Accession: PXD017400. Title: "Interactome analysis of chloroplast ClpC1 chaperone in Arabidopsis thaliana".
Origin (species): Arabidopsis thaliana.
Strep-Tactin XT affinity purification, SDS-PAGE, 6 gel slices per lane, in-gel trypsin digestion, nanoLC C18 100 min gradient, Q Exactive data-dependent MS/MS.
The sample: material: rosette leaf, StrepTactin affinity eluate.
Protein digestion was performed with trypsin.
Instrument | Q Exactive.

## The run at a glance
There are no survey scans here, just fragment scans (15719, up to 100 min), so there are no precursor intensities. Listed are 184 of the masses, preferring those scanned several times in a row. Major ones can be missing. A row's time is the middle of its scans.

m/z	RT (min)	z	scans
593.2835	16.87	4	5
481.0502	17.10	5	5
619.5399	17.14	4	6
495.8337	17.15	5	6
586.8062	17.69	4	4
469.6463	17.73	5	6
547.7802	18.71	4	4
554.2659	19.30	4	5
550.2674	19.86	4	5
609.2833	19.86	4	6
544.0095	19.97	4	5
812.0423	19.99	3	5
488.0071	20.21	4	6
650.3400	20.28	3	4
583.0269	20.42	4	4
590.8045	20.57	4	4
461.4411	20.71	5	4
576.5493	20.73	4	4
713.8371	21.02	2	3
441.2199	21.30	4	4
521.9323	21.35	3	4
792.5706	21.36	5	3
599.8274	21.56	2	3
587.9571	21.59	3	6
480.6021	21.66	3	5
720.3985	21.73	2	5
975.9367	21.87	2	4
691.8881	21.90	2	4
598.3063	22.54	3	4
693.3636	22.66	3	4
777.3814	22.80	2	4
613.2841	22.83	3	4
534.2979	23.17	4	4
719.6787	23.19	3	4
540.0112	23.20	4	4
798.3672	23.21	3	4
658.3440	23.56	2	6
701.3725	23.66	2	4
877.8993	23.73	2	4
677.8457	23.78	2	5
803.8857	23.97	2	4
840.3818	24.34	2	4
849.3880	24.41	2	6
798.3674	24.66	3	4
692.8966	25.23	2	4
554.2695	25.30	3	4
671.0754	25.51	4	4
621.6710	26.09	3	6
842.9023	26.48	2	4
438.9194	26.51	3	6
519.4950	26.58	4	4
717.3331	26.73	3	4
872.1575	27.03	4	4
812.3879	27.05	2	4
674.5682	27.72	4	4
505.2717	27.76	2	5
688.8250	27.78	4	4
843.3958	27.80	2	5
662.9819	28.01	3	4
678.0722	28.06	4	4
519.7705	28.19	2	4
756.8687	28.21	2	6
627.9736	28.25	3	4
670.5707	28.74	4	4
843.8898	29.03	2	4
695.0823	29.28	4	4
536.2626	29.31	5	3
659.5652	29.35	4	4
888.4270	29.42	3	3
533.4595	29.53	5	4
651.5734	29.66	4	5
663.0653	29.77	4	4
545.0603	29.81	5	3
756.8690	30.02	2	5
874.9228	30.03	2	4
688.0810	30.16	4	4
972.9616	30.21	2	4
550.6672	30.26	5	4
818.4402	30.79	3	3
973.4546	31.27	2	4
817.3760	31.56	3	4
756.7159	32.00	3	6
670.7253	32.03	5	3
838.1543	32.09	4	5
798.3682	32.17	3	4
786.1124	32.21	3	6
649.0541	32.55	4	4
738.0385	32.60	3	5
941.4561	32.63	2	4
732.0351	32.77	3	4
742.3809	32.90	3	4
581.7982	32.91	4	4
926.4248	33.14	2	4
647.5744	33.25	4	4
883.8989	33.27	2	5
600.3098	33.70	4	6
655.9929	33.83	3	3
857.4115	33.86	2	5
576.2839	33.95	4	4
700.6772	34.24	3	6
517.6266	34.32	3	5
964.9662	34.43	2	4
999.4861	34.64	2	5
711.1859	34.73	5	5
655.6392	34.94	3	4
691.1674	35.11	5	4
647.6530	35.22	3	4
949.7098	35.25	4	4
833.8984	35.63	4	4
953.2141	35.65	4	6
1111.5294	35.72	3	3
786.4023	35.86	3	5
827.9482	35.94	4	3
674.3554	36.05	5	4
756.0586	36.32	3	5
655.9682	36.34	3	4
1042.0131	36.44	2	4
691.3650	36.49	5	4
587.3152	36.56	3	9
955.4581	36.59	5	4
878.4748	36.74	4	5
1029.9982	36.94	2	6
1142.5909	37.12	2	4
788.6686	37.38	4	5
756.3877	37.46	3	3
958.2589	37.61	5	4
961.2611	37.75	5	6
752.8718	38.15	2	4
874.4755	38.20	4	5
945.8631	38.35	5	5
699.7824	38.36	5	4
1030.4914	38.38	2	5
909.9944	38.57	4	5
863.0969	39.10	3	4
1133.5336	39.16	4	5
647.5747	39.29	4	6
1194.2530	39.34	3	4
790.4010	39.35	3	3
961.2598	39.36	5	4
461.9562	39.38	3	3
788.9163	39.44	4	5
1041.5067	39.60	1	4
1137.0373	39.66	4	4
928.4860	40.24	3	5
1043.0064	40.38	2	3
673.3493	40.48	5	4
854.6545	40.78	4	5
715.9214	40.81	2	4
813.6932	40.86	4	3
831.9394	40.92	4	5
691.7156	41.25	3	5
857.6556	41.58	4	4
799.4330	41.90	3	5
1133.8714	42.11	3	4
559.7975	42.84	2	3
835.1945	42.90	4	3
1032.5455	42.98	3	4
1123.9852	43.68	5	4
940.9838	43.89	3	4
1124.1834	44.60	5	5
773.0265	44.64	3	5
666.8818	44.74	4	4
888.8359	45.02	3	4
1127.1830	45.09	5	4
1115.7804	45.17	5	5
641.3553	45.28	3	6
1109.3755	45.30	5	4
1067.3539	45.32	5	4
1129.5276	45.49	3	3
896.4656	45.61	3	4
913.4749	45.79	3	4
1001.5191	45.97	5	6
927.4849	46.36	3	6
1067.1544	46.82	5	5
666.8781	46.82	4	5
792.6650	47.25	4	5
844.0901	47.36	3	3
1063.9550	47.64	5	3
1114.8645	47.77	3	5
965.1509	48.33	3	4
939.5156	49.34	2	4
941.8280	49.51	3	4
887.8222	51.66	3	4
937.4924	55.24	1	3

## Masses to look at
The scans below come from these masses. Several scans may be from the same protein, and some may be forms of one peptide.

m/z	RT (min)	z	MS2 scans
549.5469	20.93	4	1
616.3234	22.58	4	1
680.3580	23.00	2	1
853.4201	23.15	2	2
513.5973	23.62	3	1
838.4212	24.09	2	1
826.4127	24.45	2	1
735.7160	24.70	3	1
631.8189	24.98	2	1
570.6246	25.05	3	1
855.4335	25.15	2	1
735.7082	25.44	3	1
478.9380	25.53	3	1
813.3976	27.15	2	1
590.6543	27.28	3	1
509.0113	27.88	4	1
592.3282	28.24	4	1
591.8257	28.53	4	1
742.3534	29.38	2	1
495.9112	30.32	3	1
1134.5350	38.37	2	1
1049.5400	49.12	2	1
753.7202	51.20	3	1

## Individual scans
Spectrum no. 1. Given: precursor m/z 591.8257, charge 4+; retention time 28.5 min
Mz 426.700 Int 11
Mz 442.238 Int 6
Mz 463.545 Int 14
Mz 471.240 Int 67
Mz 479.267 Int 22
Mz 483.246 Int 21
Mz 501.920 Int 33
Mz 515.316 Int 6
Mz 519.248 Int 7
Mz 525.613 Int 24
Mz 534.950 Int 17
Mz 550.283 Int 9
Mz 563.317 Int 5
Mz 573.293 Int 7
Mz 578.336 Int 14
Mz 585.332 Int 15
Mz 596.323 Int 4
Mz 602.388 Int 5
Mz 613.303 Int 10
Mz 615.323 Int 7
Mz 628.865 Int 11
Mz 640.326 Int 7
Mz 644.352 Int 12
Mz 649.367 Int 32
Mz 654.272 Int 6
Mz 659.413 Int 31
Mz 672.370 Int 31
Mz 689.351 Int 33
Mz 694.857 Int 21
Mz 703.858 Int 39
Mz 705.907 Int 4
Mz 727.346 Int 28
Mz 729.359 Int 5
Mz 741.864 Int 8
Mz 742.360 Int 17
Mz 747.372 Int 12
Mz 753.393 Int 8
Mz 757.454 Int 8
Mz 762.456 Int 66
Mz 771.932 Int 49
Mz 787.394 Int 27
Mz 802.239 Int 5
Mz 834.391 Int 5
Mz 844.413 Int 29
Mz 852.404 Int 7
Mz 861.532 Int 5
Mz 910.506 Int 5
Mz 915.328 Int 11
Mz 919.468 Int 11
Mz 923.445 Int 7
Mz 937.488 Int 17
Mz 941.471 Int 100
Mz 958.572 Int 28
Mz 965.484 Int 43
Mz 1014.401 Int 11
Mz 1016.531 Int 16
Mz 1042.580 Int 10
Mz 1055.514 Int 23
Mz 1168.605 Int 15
Potential peptides:
#1 HENRVESLPTKDPVLAVFGQK [90%]
Protein: hypothetical protein (AT9943_LOCUS23186, A0A7G2FN03)
Fragment matches:
426.70  b(7)++
479.27  y(4)+
483.25  b(8)++
501.92  b(13)+++
519.25  b(4)-H2O+
534.95  b(14)+++
573.29  b(10)-H2O++
578.34  y(5)+
596.32  b(16)+++
649.37  y(6)+
694.86  b(12)-H2O++
703.86  b(12)++
747.37  b(6)-H2O+
762.46  y(7)+
834.39  b(7)-H2O+
852.40  b(7)+
861.53  y(8)+
937.49  a(8)+
958.57  y(9)+
965.48  b(8)+

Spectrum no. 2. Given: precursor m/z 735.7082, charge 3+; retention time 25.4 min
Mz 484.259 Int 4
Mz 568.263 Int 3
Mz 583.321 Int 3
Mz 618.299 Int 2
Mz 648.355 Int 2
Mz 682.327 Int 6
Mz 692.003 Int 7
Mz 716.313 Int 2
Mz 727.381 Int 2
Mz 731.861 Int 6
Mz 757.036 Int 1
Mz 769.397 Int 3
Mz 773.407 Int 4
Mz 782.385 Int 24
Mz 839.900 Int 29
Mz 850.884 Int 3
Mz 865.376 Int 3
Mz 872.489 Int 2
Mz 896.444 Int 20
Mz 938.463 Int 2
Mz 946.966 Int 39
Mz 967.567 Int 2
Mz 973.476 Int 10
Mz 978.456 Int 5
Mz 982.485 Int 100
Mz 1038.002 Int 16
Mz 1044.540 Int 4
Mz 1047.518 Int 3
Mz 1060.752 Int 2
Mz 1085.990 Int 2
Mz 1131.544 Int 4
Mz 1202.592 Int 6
Potential peptides:
#1 LQATLDTVQSTEEVREETR [99%]
Protein: Nuclear-pore anchor (NUA, A4GSN8)
Fragment matches:
618.30  y(10)++
682.33  y(11)++
731.86  y(12)++
782.39  y(13)++
839.90  y(14)++
896.44  y(15)++
946.97  y(16)++
973.48  y(17)-H2O++
982.49  y(17)++
1038.00  y(18)-NH3++
1047.52  y(8)+

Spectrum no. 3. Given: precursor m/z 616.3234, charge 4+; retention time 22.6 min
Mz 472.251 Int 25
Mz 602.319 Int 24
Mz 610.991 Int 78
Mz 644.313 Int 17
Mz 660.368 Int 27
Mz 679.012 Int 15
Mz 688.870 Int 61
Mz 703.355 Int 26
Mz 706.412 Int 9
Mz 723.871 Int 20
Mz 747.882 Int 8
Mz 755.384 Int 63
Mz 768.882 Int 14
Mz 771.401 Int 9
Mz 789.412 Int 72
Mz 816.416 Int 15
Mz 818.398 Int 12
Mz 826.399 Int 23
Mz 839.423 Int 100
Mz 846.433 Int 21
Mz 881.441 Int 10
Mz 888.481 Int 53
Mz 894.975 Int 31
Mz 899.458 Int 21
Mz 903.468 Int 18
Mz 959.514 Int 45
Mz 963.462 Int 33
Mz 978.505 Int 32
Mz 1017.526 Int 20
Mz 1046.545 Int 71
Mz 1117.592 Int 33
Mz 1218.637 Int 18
Potential peptides:
#1 VVTELDKPSSSTTASAVELDREK [99%]
Protein: Chlorophyllide a oxygenase, chloroplastic (CAO, Q9MBA1)
Fragment matches:
660.37  y(5)+
755.38  y(21)+++
771.40  y(6)-H2O+
789.41  y(6)+
839.42  y(16)++
888.48  y(7)+
903.47  y(17)++
959.51  y(8)+
1017.53  y(19)++
1046.55  y(9)+
1117.59  y(10)+
1218.64  y(11)+

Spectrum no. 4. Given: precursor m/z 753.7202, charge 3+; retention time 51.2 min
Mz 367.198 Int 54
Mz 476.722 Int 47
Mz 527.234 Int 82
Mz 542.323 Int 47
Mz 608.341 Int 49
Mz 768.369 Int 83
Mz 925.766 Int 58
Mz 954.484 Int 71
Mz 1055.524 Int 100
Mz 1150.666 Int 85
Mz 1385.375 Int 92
Potential peptides:
#1 EAGFEPTLFVLTSVIQC[Carbamidomethyl]YGK [90%]
Protein: Pentatricopeptide repeat-containing protein At4g16390, chloroplastic (P67, Q8GWE0)
Fragment matches:
367.20  y(3)+
527.23  y(4)+
768.37  y(6)+
954.48  y(8)+
1055.52  y(9)+

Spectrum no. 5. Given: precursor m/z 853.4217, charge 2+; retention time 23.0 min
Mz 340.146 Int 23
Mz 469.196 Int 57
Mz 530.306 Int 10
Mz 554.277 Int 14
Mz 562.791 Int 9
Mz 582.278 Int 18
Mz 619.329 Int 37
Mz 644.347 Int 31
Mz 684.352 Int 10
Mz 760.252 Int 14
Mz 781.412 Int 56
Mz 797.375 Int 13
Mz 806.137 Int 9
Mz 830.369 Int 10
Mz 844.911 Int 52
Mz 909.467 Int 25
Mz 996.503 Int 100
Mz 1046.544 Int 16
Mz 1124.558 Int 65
Potential peptides:
#1 [Gln->pyro-Glu]-QVEELQSQHNQNLR [99%]
Protein: T10O22.24 (Q9LM23)
Fragment matches:
340.15  b(3)+
469.20  b(4)+
530.31  y(4)+
554.28  y(9)-NH3++
562.79  y(9)++
582.28  b(5)+
619.33  y(10)++
644.35  y(5)+
781.41  y(6)+
797.38  b(7)+
844.91  parent-NH3++
909.47  y(7)+
996.50  y(8)+
1124.56  y(9)+

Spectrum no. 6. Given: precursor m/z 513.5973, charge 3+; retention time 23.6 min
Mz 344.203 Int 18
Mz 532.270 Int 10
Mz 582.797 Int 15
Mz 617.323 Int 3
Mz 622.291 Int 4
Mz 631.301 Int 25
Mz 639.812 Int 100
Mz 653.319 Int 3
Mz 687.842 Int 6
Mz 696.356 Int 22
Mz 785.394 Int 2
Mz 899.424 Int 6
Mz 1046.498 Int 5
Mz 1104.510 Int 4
Potential peptides:
#1 FINTFNDNRIER [90%]
Protein: Disease resistance protein RLM3 (RLM3, Q9FT77)
Fragment matches:
344.20  y(5)++
532.27  y(8)++
582.80  y(9)++
631.30  y(10)-NH3++
639.81  y(10)++
687.84  y(11)-NH3++
696.36  y(11)++
785.39  y(6)-NH3+
899.42  y(7)-NH3+
1046.50  y(8)-NH3+
1104.51  b(9)-H2O+

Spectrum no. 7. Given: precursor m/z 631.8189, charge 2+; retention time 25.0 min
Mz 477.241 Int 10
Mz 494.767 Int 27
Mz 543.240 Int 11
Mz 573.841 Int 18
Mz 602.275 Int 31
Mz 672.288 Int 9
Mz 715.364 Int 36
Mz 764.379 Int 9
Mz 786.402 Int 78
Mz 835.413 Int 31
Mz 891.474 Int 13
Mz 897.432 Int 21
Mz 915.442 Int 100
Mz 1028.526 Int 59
Potential peptides:
#1 AYIEALNEDPK [99%]
Protein: Protein THYLAKOID FORMATION 1, chloroplastic (THF1, Q9SKT0)
Fragment matches:
477.24  b(4)+
602.28  y(5)+
715.36  y(6)+
786.40  y(7)+
897.43  y(8)-H2O+
915.44  y(8)+
1028.53  y(9)+

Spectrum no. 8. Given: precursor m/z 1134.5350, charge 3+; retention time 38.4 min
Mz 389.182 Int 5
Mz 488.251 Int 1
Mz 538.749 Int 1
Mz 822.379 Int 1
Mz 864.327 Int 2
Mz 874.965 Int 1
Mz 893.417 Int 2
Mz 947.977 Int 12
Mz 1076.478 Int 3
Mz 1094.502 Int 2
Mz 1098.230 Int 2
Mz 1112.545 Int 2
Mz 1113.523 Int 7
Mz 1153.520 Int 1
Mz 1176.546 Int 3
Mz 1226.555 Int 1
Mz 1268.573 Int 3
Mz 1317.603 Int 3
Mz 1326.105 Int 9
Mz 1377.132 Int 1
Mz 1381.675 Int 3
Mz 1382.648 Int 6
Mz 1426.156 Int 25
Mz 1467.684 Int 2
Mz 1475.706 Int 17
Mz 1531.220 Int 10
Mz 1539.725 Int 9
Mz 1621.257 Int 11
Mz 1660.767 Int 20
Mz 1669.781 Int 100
Potential peptides: unidentified

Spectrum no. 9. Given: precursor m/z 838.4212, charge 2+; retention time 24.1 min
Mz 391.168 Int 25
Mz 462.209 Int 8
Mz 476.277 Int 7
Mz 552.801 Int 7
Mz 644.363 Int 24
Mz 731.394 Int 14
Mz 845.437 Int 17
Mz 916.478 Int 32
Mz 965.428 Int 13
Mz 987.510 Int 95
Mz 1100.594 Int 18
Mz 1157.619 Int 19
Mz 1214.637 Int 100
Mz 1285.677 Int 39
Potential peptides:
#1 FENAGGLAANSPAEVTK [99%]
Protein: T10O22.24 (Q9LM23)
Fragment matches:
391.17  b(3)+
476.28  y(4)+
644.36  y(6)+
731.39  y(7)+
845.44  y(8)+
916.48  y(9)+
987.51  y(10)+
1100.59  y(11)+
1157.62  y(12)+
1214.64  y(13)+
1285.68  y(14)+

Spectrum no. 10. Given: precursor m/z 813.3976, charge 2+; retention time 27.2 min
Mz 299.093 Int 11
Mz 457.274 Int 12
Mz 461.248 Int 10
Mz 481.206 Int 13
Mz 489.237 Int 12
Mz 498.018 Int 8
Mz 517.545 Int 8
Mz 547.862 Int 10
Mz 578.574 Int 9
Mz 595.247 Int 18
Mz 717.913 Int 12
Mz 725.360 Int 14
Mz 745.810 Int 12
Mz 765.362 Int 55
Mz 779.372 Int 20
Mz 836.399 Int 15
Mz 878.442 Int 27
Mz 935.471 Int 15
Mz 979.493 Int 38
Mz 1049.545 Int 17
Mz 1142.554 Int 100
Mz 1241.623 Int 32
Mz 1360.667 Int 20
Potential peptides:
#1 GTPEVYTIAVNSC[Carbamidomethyl]SK [99%]
Protein: Pentatricopeptide repeat-containing protein MRL1, chloroplastic (MRL1, Q0WLC6)
Fragment matches:
481.21  y(4)+
489.24  int. PEVY
595.25  y(5)+
725.36  y(13)-H2O++
765.36  y(7)+
878.44  y(8)+
979.49  y(9)+
1142.55  y(10)+
1241.62  y(11)+

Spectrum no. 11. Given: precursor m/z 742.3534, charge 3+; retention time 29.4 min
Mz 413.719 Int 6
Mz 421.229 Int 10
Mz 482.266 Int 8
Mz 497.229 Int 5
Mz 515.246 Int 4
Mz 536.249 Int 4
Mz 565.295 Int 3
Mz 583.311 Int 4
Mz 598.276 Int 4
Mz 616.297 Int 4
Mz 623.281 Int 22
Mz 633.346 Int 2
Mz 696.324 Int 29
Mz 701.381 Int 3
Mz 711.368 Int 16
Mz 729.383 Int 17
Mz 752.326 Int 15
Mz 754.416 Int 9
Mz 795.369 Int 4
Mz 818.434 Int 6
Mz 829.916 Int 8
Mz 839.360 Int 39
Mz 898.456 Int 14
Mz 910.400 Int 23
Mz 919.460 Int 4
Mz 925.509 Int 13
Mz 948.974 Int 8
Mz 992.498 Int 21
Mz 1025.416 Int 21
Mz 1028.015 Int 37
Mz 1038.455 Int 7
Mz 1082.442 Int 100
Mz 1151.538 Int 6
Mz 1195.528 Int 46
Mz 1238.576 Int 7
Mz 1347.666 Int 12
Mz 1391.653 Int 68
Potential peptides: no confident match

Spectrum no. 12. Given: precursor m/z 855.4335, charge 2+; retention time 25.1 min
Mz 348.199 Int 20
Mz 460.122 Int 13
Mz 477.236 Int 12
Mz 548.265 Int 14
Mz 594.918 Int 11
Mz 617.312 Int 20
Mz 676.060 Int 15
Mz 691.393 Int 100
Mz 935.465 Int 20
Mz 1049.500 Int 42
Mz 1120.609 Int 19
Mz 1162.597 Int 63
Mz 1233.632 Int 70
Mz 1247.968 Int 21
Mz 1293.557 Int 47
Relative to scan 7, the neutral mass is about 447.23 Da heavier. Shared peaks include that scan's b(4)+. Shifted by that mass: that scan's y(5)+ to 1049.50 (y(8)+ here), y(6)+ to 1162.60 (y(9)+ here), y(7)+ to 1233.63 (y(10)+ here).
Potential peptides:
#1 AYIEALNEDPKQYR [90%]
Protein: Protein THYLAKOID FORMATION 1, chloroplastic (THF1, Q9SKT0)
Fragment matches:
348.20  b(3)+
477.24  b(4)+
548.27  b(5)+
617.31  y(10)++
691.39  y(5)+
935.47  y(7)+
1049.50  y(8)+
1162.60  y(9)+
1233.63  y(10)+

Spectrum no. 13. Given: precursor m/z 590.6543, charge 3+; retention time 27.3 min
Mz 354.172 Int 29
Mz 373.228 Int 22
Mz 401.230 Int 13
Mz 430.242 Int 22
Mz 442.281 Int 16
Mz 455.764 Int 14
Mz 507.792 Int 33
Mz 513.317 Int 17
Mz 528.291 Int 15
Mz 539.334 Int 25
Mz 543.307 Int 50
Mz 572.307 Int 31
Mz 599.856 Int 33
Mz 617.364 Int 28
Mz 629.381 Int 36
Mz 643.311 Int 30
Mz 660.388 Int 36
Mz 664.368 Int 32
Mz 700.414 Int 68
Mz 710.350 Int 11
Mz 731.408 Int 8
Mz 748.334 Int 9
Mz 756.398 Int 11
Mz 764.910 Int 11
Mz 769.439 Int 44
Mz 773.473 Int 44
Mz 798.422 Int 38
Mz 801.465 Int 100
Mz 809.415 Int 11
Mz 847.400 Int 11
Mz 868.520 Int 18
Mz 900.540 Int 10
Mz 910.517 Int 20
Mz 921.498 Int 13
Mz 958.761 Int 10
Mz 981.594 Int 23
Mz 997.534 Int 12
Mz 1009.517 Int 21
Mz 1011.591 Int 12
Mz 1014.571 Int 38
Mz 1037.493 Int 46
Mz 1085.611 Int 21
Potential peptides:
#1 ELEAELANVTAGAKPTR [99%]
Protein: Protein MOR1 (MOR1, Q94FN2)
Fragment matches:
354.17  b(3)-H2O+
373.23  y(3)+
401.23  y(8)++
507.79  y(10)++
543.31  y(11)++
599.86  y(12)++
629.38  y(6)+
664.37  y(13)++
700.41  y(7)+
798.42  b(16)++
801.47  y(8)+
900.54  y(9)+
997.53  y(10)-NH3+
1014.57  y(10)+
1085.61  y(11)+

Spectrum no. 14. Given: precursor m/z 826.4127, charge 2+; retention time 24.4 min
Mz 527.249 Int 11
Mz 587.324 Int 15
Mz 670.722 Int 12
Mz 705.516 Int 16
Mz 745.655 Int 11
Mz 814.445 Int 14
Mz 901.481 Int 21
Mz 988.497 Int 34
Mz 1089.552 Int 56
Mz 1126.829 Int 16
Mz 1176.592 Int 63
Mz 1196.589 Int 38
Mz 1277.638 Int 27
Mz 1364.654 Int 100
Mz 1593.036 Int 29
Potential peptides:
#1 TSVSTSTSSGGLDSLPR [99%]
Protein: Protein MOR1 (MOR1, Q94FN2)
Fragment matches:
587.32  y(5)+
814.45  y(8)+
901.48  y(9)+
988.50  y(10)+
1089.55  y(11)+
1176.59  y(12)+
1277.64  y(13)+
1364.65  y(14)+

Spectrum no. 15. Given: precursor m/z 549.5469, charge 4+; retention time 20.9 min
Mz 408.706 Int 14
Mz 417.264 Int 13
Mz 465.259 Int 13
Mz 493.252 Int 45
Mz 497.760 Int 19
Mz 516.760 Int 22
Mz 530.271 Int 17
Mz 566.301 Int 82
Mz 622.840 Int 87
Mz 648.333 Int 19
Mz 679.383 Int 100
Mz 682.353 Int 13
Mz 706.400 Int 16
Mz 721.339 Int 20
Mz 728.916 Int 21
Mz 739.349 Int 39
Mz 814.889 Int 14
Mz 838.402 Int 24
Potential peptides:
#1 HLGDTSQVLLVTNDRENKR [90%]
Protein: Exosome complex exonuclease RRP44 homolog A (RRP44A, Q9SHL7)
Fragment matches:
417.26  y(3)+
516.76  y(8)++
566.30  y(9)++
622.84  y(10)++
679.38  y(11)++
721.34  b(7)-H2O+
728.92  y(12)++
739.35  b(7)+
838.40  b(8)+

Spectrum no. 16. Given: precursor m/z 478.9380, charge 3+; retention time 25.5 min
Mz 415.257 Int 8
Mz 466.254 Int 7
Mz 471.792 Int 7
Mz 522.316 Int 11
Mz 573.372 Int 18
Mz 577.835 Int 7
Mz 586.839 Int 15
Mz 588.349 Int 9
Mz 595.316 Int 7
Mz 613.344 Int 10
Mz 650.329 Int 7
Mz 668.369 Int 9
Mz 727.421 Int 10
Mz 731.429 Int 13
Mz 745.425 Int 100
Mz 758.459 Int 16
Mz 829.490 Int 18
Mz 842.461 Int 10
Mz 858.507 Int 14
Potential peptides:
#1 VYETLAGIKVEGR [99%]
Protein: T10O22.24 (Q9LM23)
Fragment matches:
471.79  y(9)++
522.32  y(10)++
577.84  y(11)-H2O++
586.84  y(11)++
588.35  y(5)+
668.37  y(12)++
758.46  y(7)+
829.49  y(8)+

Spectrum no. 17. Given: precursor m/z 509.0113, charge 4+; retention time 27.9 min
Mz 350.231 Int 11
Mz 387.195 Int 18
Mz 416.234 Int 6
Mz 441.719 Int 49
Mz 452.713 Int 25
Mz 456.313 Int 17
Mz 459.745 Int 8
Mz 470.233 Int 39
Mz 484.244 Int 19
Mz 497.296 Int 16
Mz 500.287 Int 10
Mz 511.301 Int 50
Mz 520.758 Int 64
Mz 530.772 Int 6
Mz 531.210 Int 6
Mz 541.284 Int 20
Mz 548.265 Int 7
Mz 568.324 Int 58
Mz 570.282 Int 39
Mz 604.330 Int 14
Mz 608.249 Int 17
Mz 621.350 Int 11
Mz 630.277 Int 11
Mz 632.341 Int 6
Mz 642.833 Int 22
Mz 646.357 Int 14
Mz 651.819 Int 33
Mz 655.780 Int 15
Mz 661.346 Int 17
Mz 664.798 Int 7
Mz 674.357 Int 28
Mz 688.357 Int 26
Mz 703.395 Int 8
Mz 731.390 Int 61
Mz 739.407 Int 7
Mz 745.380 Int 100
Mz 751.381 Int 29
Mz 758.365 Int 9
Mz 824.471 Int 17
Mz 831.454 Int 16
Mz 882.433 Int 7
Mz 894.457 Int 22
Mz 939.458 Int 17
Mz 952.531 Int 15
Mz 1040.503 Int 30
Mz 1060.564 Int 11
Potential peptides:
#1 HLVFAYYVTGHGFGHATR [99%]
Protein: L-arabinokinase (ARA1, O23461)
Fragment matches:
441.72  y(8)++
470.23  y(9)++
497.30  b(4)+
520.76  y(10)++
541.28  y(5)+
568.32  b(5)+
570.28  y(11)++
651.82  y(12)++
688.36  y(6)+
703.40  a(6)+
731.39  b(6)+
745.38  y(7)+
882.43  y(8)+
894.46  b(7)+
939.46  y(9)+
1040.50  y(10)+

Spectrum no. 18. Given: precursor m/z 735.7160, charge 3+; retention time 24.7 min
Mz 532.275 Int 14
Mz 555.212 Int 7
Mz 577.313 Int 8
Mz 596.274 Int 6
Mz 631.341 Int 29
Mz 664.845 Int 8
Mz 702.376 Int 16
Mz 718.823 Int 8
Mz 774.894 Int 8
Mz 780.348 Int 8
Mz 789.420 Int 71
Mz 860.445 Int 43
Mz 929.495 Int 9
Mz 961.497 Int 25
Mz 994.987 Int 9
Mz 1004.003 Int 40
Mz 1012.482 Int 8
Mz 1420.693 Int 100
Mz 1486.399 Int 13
Compared with scan 3, the neutral mass is about 257.14 Da lighter. Shifted by that mass: scan 3's y(6)+ to 532.28 (y(4)+ here), y(7)+ to 631.34 (y(5)+ here), y(8)+ to 702.38 (y(6)+ here), y(9)+ to 789.42 (y(7)+ here), y(10)+ to 860.45 (y(8)+ here).
Potential peptides:
#1 VVTELDKPSSSTTASAVELDR [90%]
Protein: Chlorophyllide a oxygenase, chloroplastic (CAO, Q9MBA1)
Fragment matches:
532.28  y(4)+
631.34  y(5)+
664.85  b(13)-NH3++
702.38  y(6)+
774.89  y(15)++
789.42  y(7)+
860.45  y(8)+
961.50  y(9)+
994.99  y(19)-H2O++
1004.00  y(19)++
1420.69  y(14)+

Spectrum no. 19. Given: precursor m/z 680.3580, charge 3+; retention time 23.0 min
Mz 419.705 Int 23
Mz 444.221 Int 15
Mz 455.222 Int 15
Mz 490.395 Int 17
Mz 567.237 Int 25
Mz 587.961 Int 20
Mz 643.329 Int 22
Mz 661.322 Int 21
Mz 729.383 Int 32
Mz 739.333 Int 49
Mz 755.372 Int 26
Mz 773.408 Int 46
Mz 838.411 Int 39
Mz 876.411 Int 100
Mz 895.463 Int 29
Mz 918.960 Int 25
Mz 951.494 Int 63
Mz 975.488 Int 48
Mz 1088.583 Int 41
Potential peptides:
#1 HLGDTSQVLLVTNDRENK [90%]
Protein: Exosome complex exonuclease RRP44 homolog A (RRP44A, Q9SHL7)
Fragment matches:
419.71  b(8)++
661.32  y(5)+
739.33  b(7)+
838.41  b(8)+
876.41  y(7)+
951.49  b(9)+
975.49  y(8)+
1088.58  y(9)+

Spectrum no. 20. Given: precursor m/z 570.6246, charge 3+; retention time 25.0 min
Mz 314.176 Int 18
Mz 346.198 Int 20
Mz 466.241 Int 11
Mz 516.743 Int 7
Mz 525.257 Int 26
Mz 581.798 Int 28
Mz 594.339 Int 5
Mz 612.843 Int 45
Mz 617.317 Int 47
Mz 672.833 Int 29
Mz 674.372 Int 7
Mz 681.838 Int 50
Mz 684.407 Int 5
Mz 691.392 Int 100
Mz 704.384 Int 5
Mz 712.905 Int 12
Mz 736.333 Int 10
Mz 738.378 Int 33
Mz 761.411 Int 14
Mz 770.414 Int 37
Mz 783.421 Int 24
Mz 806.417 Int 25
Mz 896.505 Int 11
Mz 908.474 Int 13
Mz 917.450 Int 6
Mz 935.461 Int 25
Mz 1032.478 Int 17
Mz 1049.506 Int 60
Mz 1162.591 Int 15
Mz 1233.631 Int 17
The same neutral mass as scan 12, in a different charge state and at about the same time. Recurring here: that scan's y(5)+, y(7)+, y(8)+, y(9)+, y(10)+ and y(10)++.
Potential peptides:
#1 AYIEALNEDPKQYR [99%]
Protein: Protein THYLAKOID FORMATION 1, chloroplastic (THF1, Q9SKT0)
Fragment matches:
346.20  y(5)++
466.24  y(3)+
516.74  y(8)-NH3++
525.26  y(8)++
581.80  y(9)++
594.34  y(4)+
617.32  y(10)++
672.83  y(11)-H2O++
674.37  y(5)-NH3+
681.84  y(11)++
691.39  y(5)+
738.38  y(12)++
806.42  y(6)+
917.45  y(7)-H2O+
935.46  y(7)+
1032.48  y(8)-NH3+
1049.51  y(8)+
1162.59  y(9)+
1233.63  y(10)+

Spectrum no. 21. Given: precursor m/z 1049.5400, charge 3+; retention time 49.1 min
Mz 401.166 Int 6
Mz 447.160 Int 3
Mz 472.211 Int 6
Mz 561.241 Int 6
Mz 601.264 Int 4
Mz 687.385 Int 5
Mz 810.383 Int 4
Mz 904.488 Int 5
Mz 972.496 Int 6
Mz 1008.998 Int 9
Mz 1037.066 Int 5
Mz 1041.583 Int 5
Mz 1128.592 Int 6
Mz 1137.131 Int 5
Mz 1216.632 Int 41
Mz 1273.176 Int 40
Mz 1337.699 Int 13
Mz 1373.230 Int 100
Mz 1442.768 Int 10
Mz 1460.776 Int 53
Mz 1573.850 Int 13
Potential peptides:
#1 DDGLAEIC[Carbamidomethyl]SLLEQQISPSSVVDKSQIWK selected as M+1 [90%]
Protein: Transportin-1 (TRN1, Q8H0U4)
Fragment matches:
401.17  b(4)+
472.21  b(5)+
687.39  y(12)++
904.49  y(7)+
1216.63  y(21)++
1273.18  y(22)++
1337.70  y(23)++
1373.23  y(24)++
1442.77  y(13)-H2O+
1460.78  y(13)+
1573.85  y(14)+

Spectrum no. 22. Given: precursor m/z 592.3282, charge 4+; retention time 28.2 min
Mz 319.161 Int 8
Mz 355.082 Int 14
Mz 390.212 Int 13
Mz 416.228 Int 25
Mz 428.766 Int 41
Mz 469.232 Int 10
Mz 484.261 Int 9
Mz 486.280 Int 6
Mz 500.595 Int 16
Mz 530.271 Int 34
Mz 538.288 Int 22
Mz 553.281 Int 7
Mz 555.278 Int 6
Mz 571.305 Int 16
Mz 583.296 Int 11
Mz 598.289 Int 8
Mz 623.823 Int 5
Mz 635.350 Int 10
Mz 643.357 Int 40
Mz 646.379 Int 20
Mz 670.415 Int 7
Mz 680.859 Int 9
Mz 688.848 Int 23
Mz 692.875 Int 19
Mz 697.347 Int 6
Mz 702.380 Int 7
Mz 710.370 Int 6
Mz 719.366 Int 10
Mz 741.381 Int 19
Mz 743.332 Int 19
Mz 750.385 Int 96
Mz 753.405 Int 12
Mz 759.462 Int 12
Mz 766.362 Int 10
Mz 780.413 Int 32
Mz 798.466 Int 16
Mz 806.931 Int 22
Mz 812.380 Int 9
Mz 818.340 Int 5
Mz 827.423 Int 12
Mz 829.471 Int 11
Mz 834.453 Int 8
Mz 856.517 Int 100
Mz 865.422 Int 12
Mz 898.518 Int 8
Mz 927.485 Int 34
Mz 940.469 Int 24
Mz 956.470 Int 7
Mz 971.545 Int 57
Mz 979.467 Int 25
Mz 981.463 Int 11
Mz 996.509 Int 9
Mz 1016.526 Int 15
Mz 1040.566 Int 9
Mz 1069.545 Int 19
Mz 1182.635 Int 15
Potential peptides:
#1 ILESQKPSLGENVDPIEELKK [90%]
Protein: Elongation factor-like 1 (At3g22980, A0A654F9U8)
Fragment matches:
390.21  b(7)-NH3++
428.77  y(7)++
469.23  int. PIEE
486.28  y(8)++
571.31  b(5)+
598.29  int. PSLGEN
646.38  y(5)+
759.46  y(6)+
834.45  y(15)++
856.52  y(7)+
971.55  y(8)+
1182.64  b(11)+
Probably mixed in: YLDDKTIFHLNPSGR/3 at m/z 592.65, with y(4)+ 416.23, y(5)+ 530.27, y(6)+ 643.36, y(7)+ 780.41, y(8)+ 927.49, b(8)+ 996.51, y(9)+ 1040.57

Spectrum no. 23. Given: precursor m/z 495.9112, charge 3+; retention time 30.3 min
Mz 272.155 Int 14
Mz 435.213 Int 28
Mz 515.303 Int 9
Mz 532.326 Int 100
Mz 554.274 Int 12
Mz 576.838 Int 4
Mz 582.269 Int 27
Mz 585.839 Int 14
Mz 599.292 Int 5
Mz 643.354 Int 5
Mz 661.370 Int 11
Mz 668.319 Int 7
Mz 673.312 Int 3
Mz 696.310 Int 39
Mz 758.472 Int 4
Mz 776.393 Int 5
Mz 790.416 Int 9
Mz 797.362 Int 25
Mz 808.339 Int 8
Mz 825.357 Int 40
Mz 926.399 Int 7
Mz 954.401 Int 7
Potential peptides:
#1 RDYFNEEPFLR [90%]
Protein: L-arabinokinase (ARA1, O23461)
Fragment matches:
515.30  y(4)-NH3+
532.33  y(4)+
554.27  a(4)+
582.27  b(4)+
599.29  y(9)-NH3++
643.35  y(5)-H2O+
661.37  y(5)+
668.32  a(5)+
696.31  b(5)+
790.42  y(6)+
797.36  a(6)+
808.34  b(6)-NH3+
825.36  b(6)+
926.40  a(7)+
954.40  b(7)+

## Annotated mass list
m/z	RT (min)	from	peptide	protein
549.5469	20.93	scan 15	HLGDTSQVLLVTNDRENKR	RRP44A
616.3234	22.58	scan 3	VVTELDKPSSSTTASAVELDREK	CAO
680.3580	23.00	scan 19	HLGDTSQVLLVTNDRENK	RRP44A
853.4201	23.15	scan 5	[Gln->pyro-Glu]-QVEELQSQHNQNLR	T10O22.24 (Q9LM23)
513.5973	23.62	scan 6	FINTFNDNRIER	RLM3
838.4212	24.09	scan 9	FENAGGLAANSPAEVTK	T10O22.24 (Q9LM23)
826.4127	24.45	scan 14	TSVSTSTSSGGLDSLPR	MOR1
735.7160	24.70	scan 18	VVTELDKPSSSTTASAVELDR	CAO
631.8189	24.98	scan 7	AYIEALNEDPK	THF1
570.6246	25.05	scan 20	AYIEALNEDPKQYR	THF1
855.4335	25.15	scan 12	AYIEALNEDPKQYR	THF1
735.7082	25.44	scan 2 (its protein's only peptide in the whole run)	LQATLDTVQSTEEVREETR	NUA (rests on one peptide)
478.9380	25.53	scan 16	VYETLAGIKVEGR	T10O22.24 (Q9LM23)
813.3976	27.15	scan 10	GTPEVYTIAVNSC[Carbamidomethyl]SK	MRL1
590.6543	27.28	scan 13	ELEAELANVTAGAKPTR	MOR1
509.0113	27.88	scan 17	HLVFAYYVTGHGFGHATR	ARA1
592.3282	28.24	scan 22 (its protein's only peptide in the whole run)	ILESQKPSLGENVDPIEELKK	Elongation factor-like 1 (A0A654F9U8) (rests on one peptide)
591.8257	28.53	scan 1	HENRVESLPTKDPVLAVFGQK	hypothetical protein (A0A7G2FN03)
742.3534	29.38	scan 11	unassigned	-
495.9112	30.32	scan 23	RDYFNEEPFLR	ARA1
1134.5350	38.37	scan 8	unassigned	-
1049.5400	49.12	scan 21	DDGLAEIC[Carbamidomethyl]SLLEQQISPSSVVDKSQIWK selected as M+1	TRN1
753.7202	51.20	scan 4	EAGFEPTLFVLTSVIQC[Carbamidomethyl]YGK	P67

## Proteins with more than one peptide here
- Scans 3 and 18: 2 peptides of Chlorophyllide a oxygenase, chloroplastic (CAO, Q9MBA1). These scans cover residues 174-196 of its 536 residues.
- Scans 5, 9 and 16: 3 peptides of T10O22.24 (Q9LM23). These scans cover residues 393-409, 640-652 and 1012-1025 of its 1486 residues.
- Scans 7, 12 and 20: 2 peptides of Protein THYLAKOID FORMATION 1, chloroplastic (THF1, Q9SKT0). These scans cover residues 139-152 of its 300 residues.
- Scans 13 and 14: 2 peptides of Protein MOR1 (MOR1, Q94FN2). These scans cover residues 220-236 and 831-847 of its 1978 residues.
- Scans 15 and 19: 2 peptides of Exosome complex exonuclease RRP44 homolog A (RRP44A, Q9SHL7). These scans cover residues 145-163 of its 933 residues.
- Scans 17 and 23: 2 peptides of L-arabinokinase (ARA1, O23461). These scans cover residues 65-82 and 358-368 of its 1039 residues.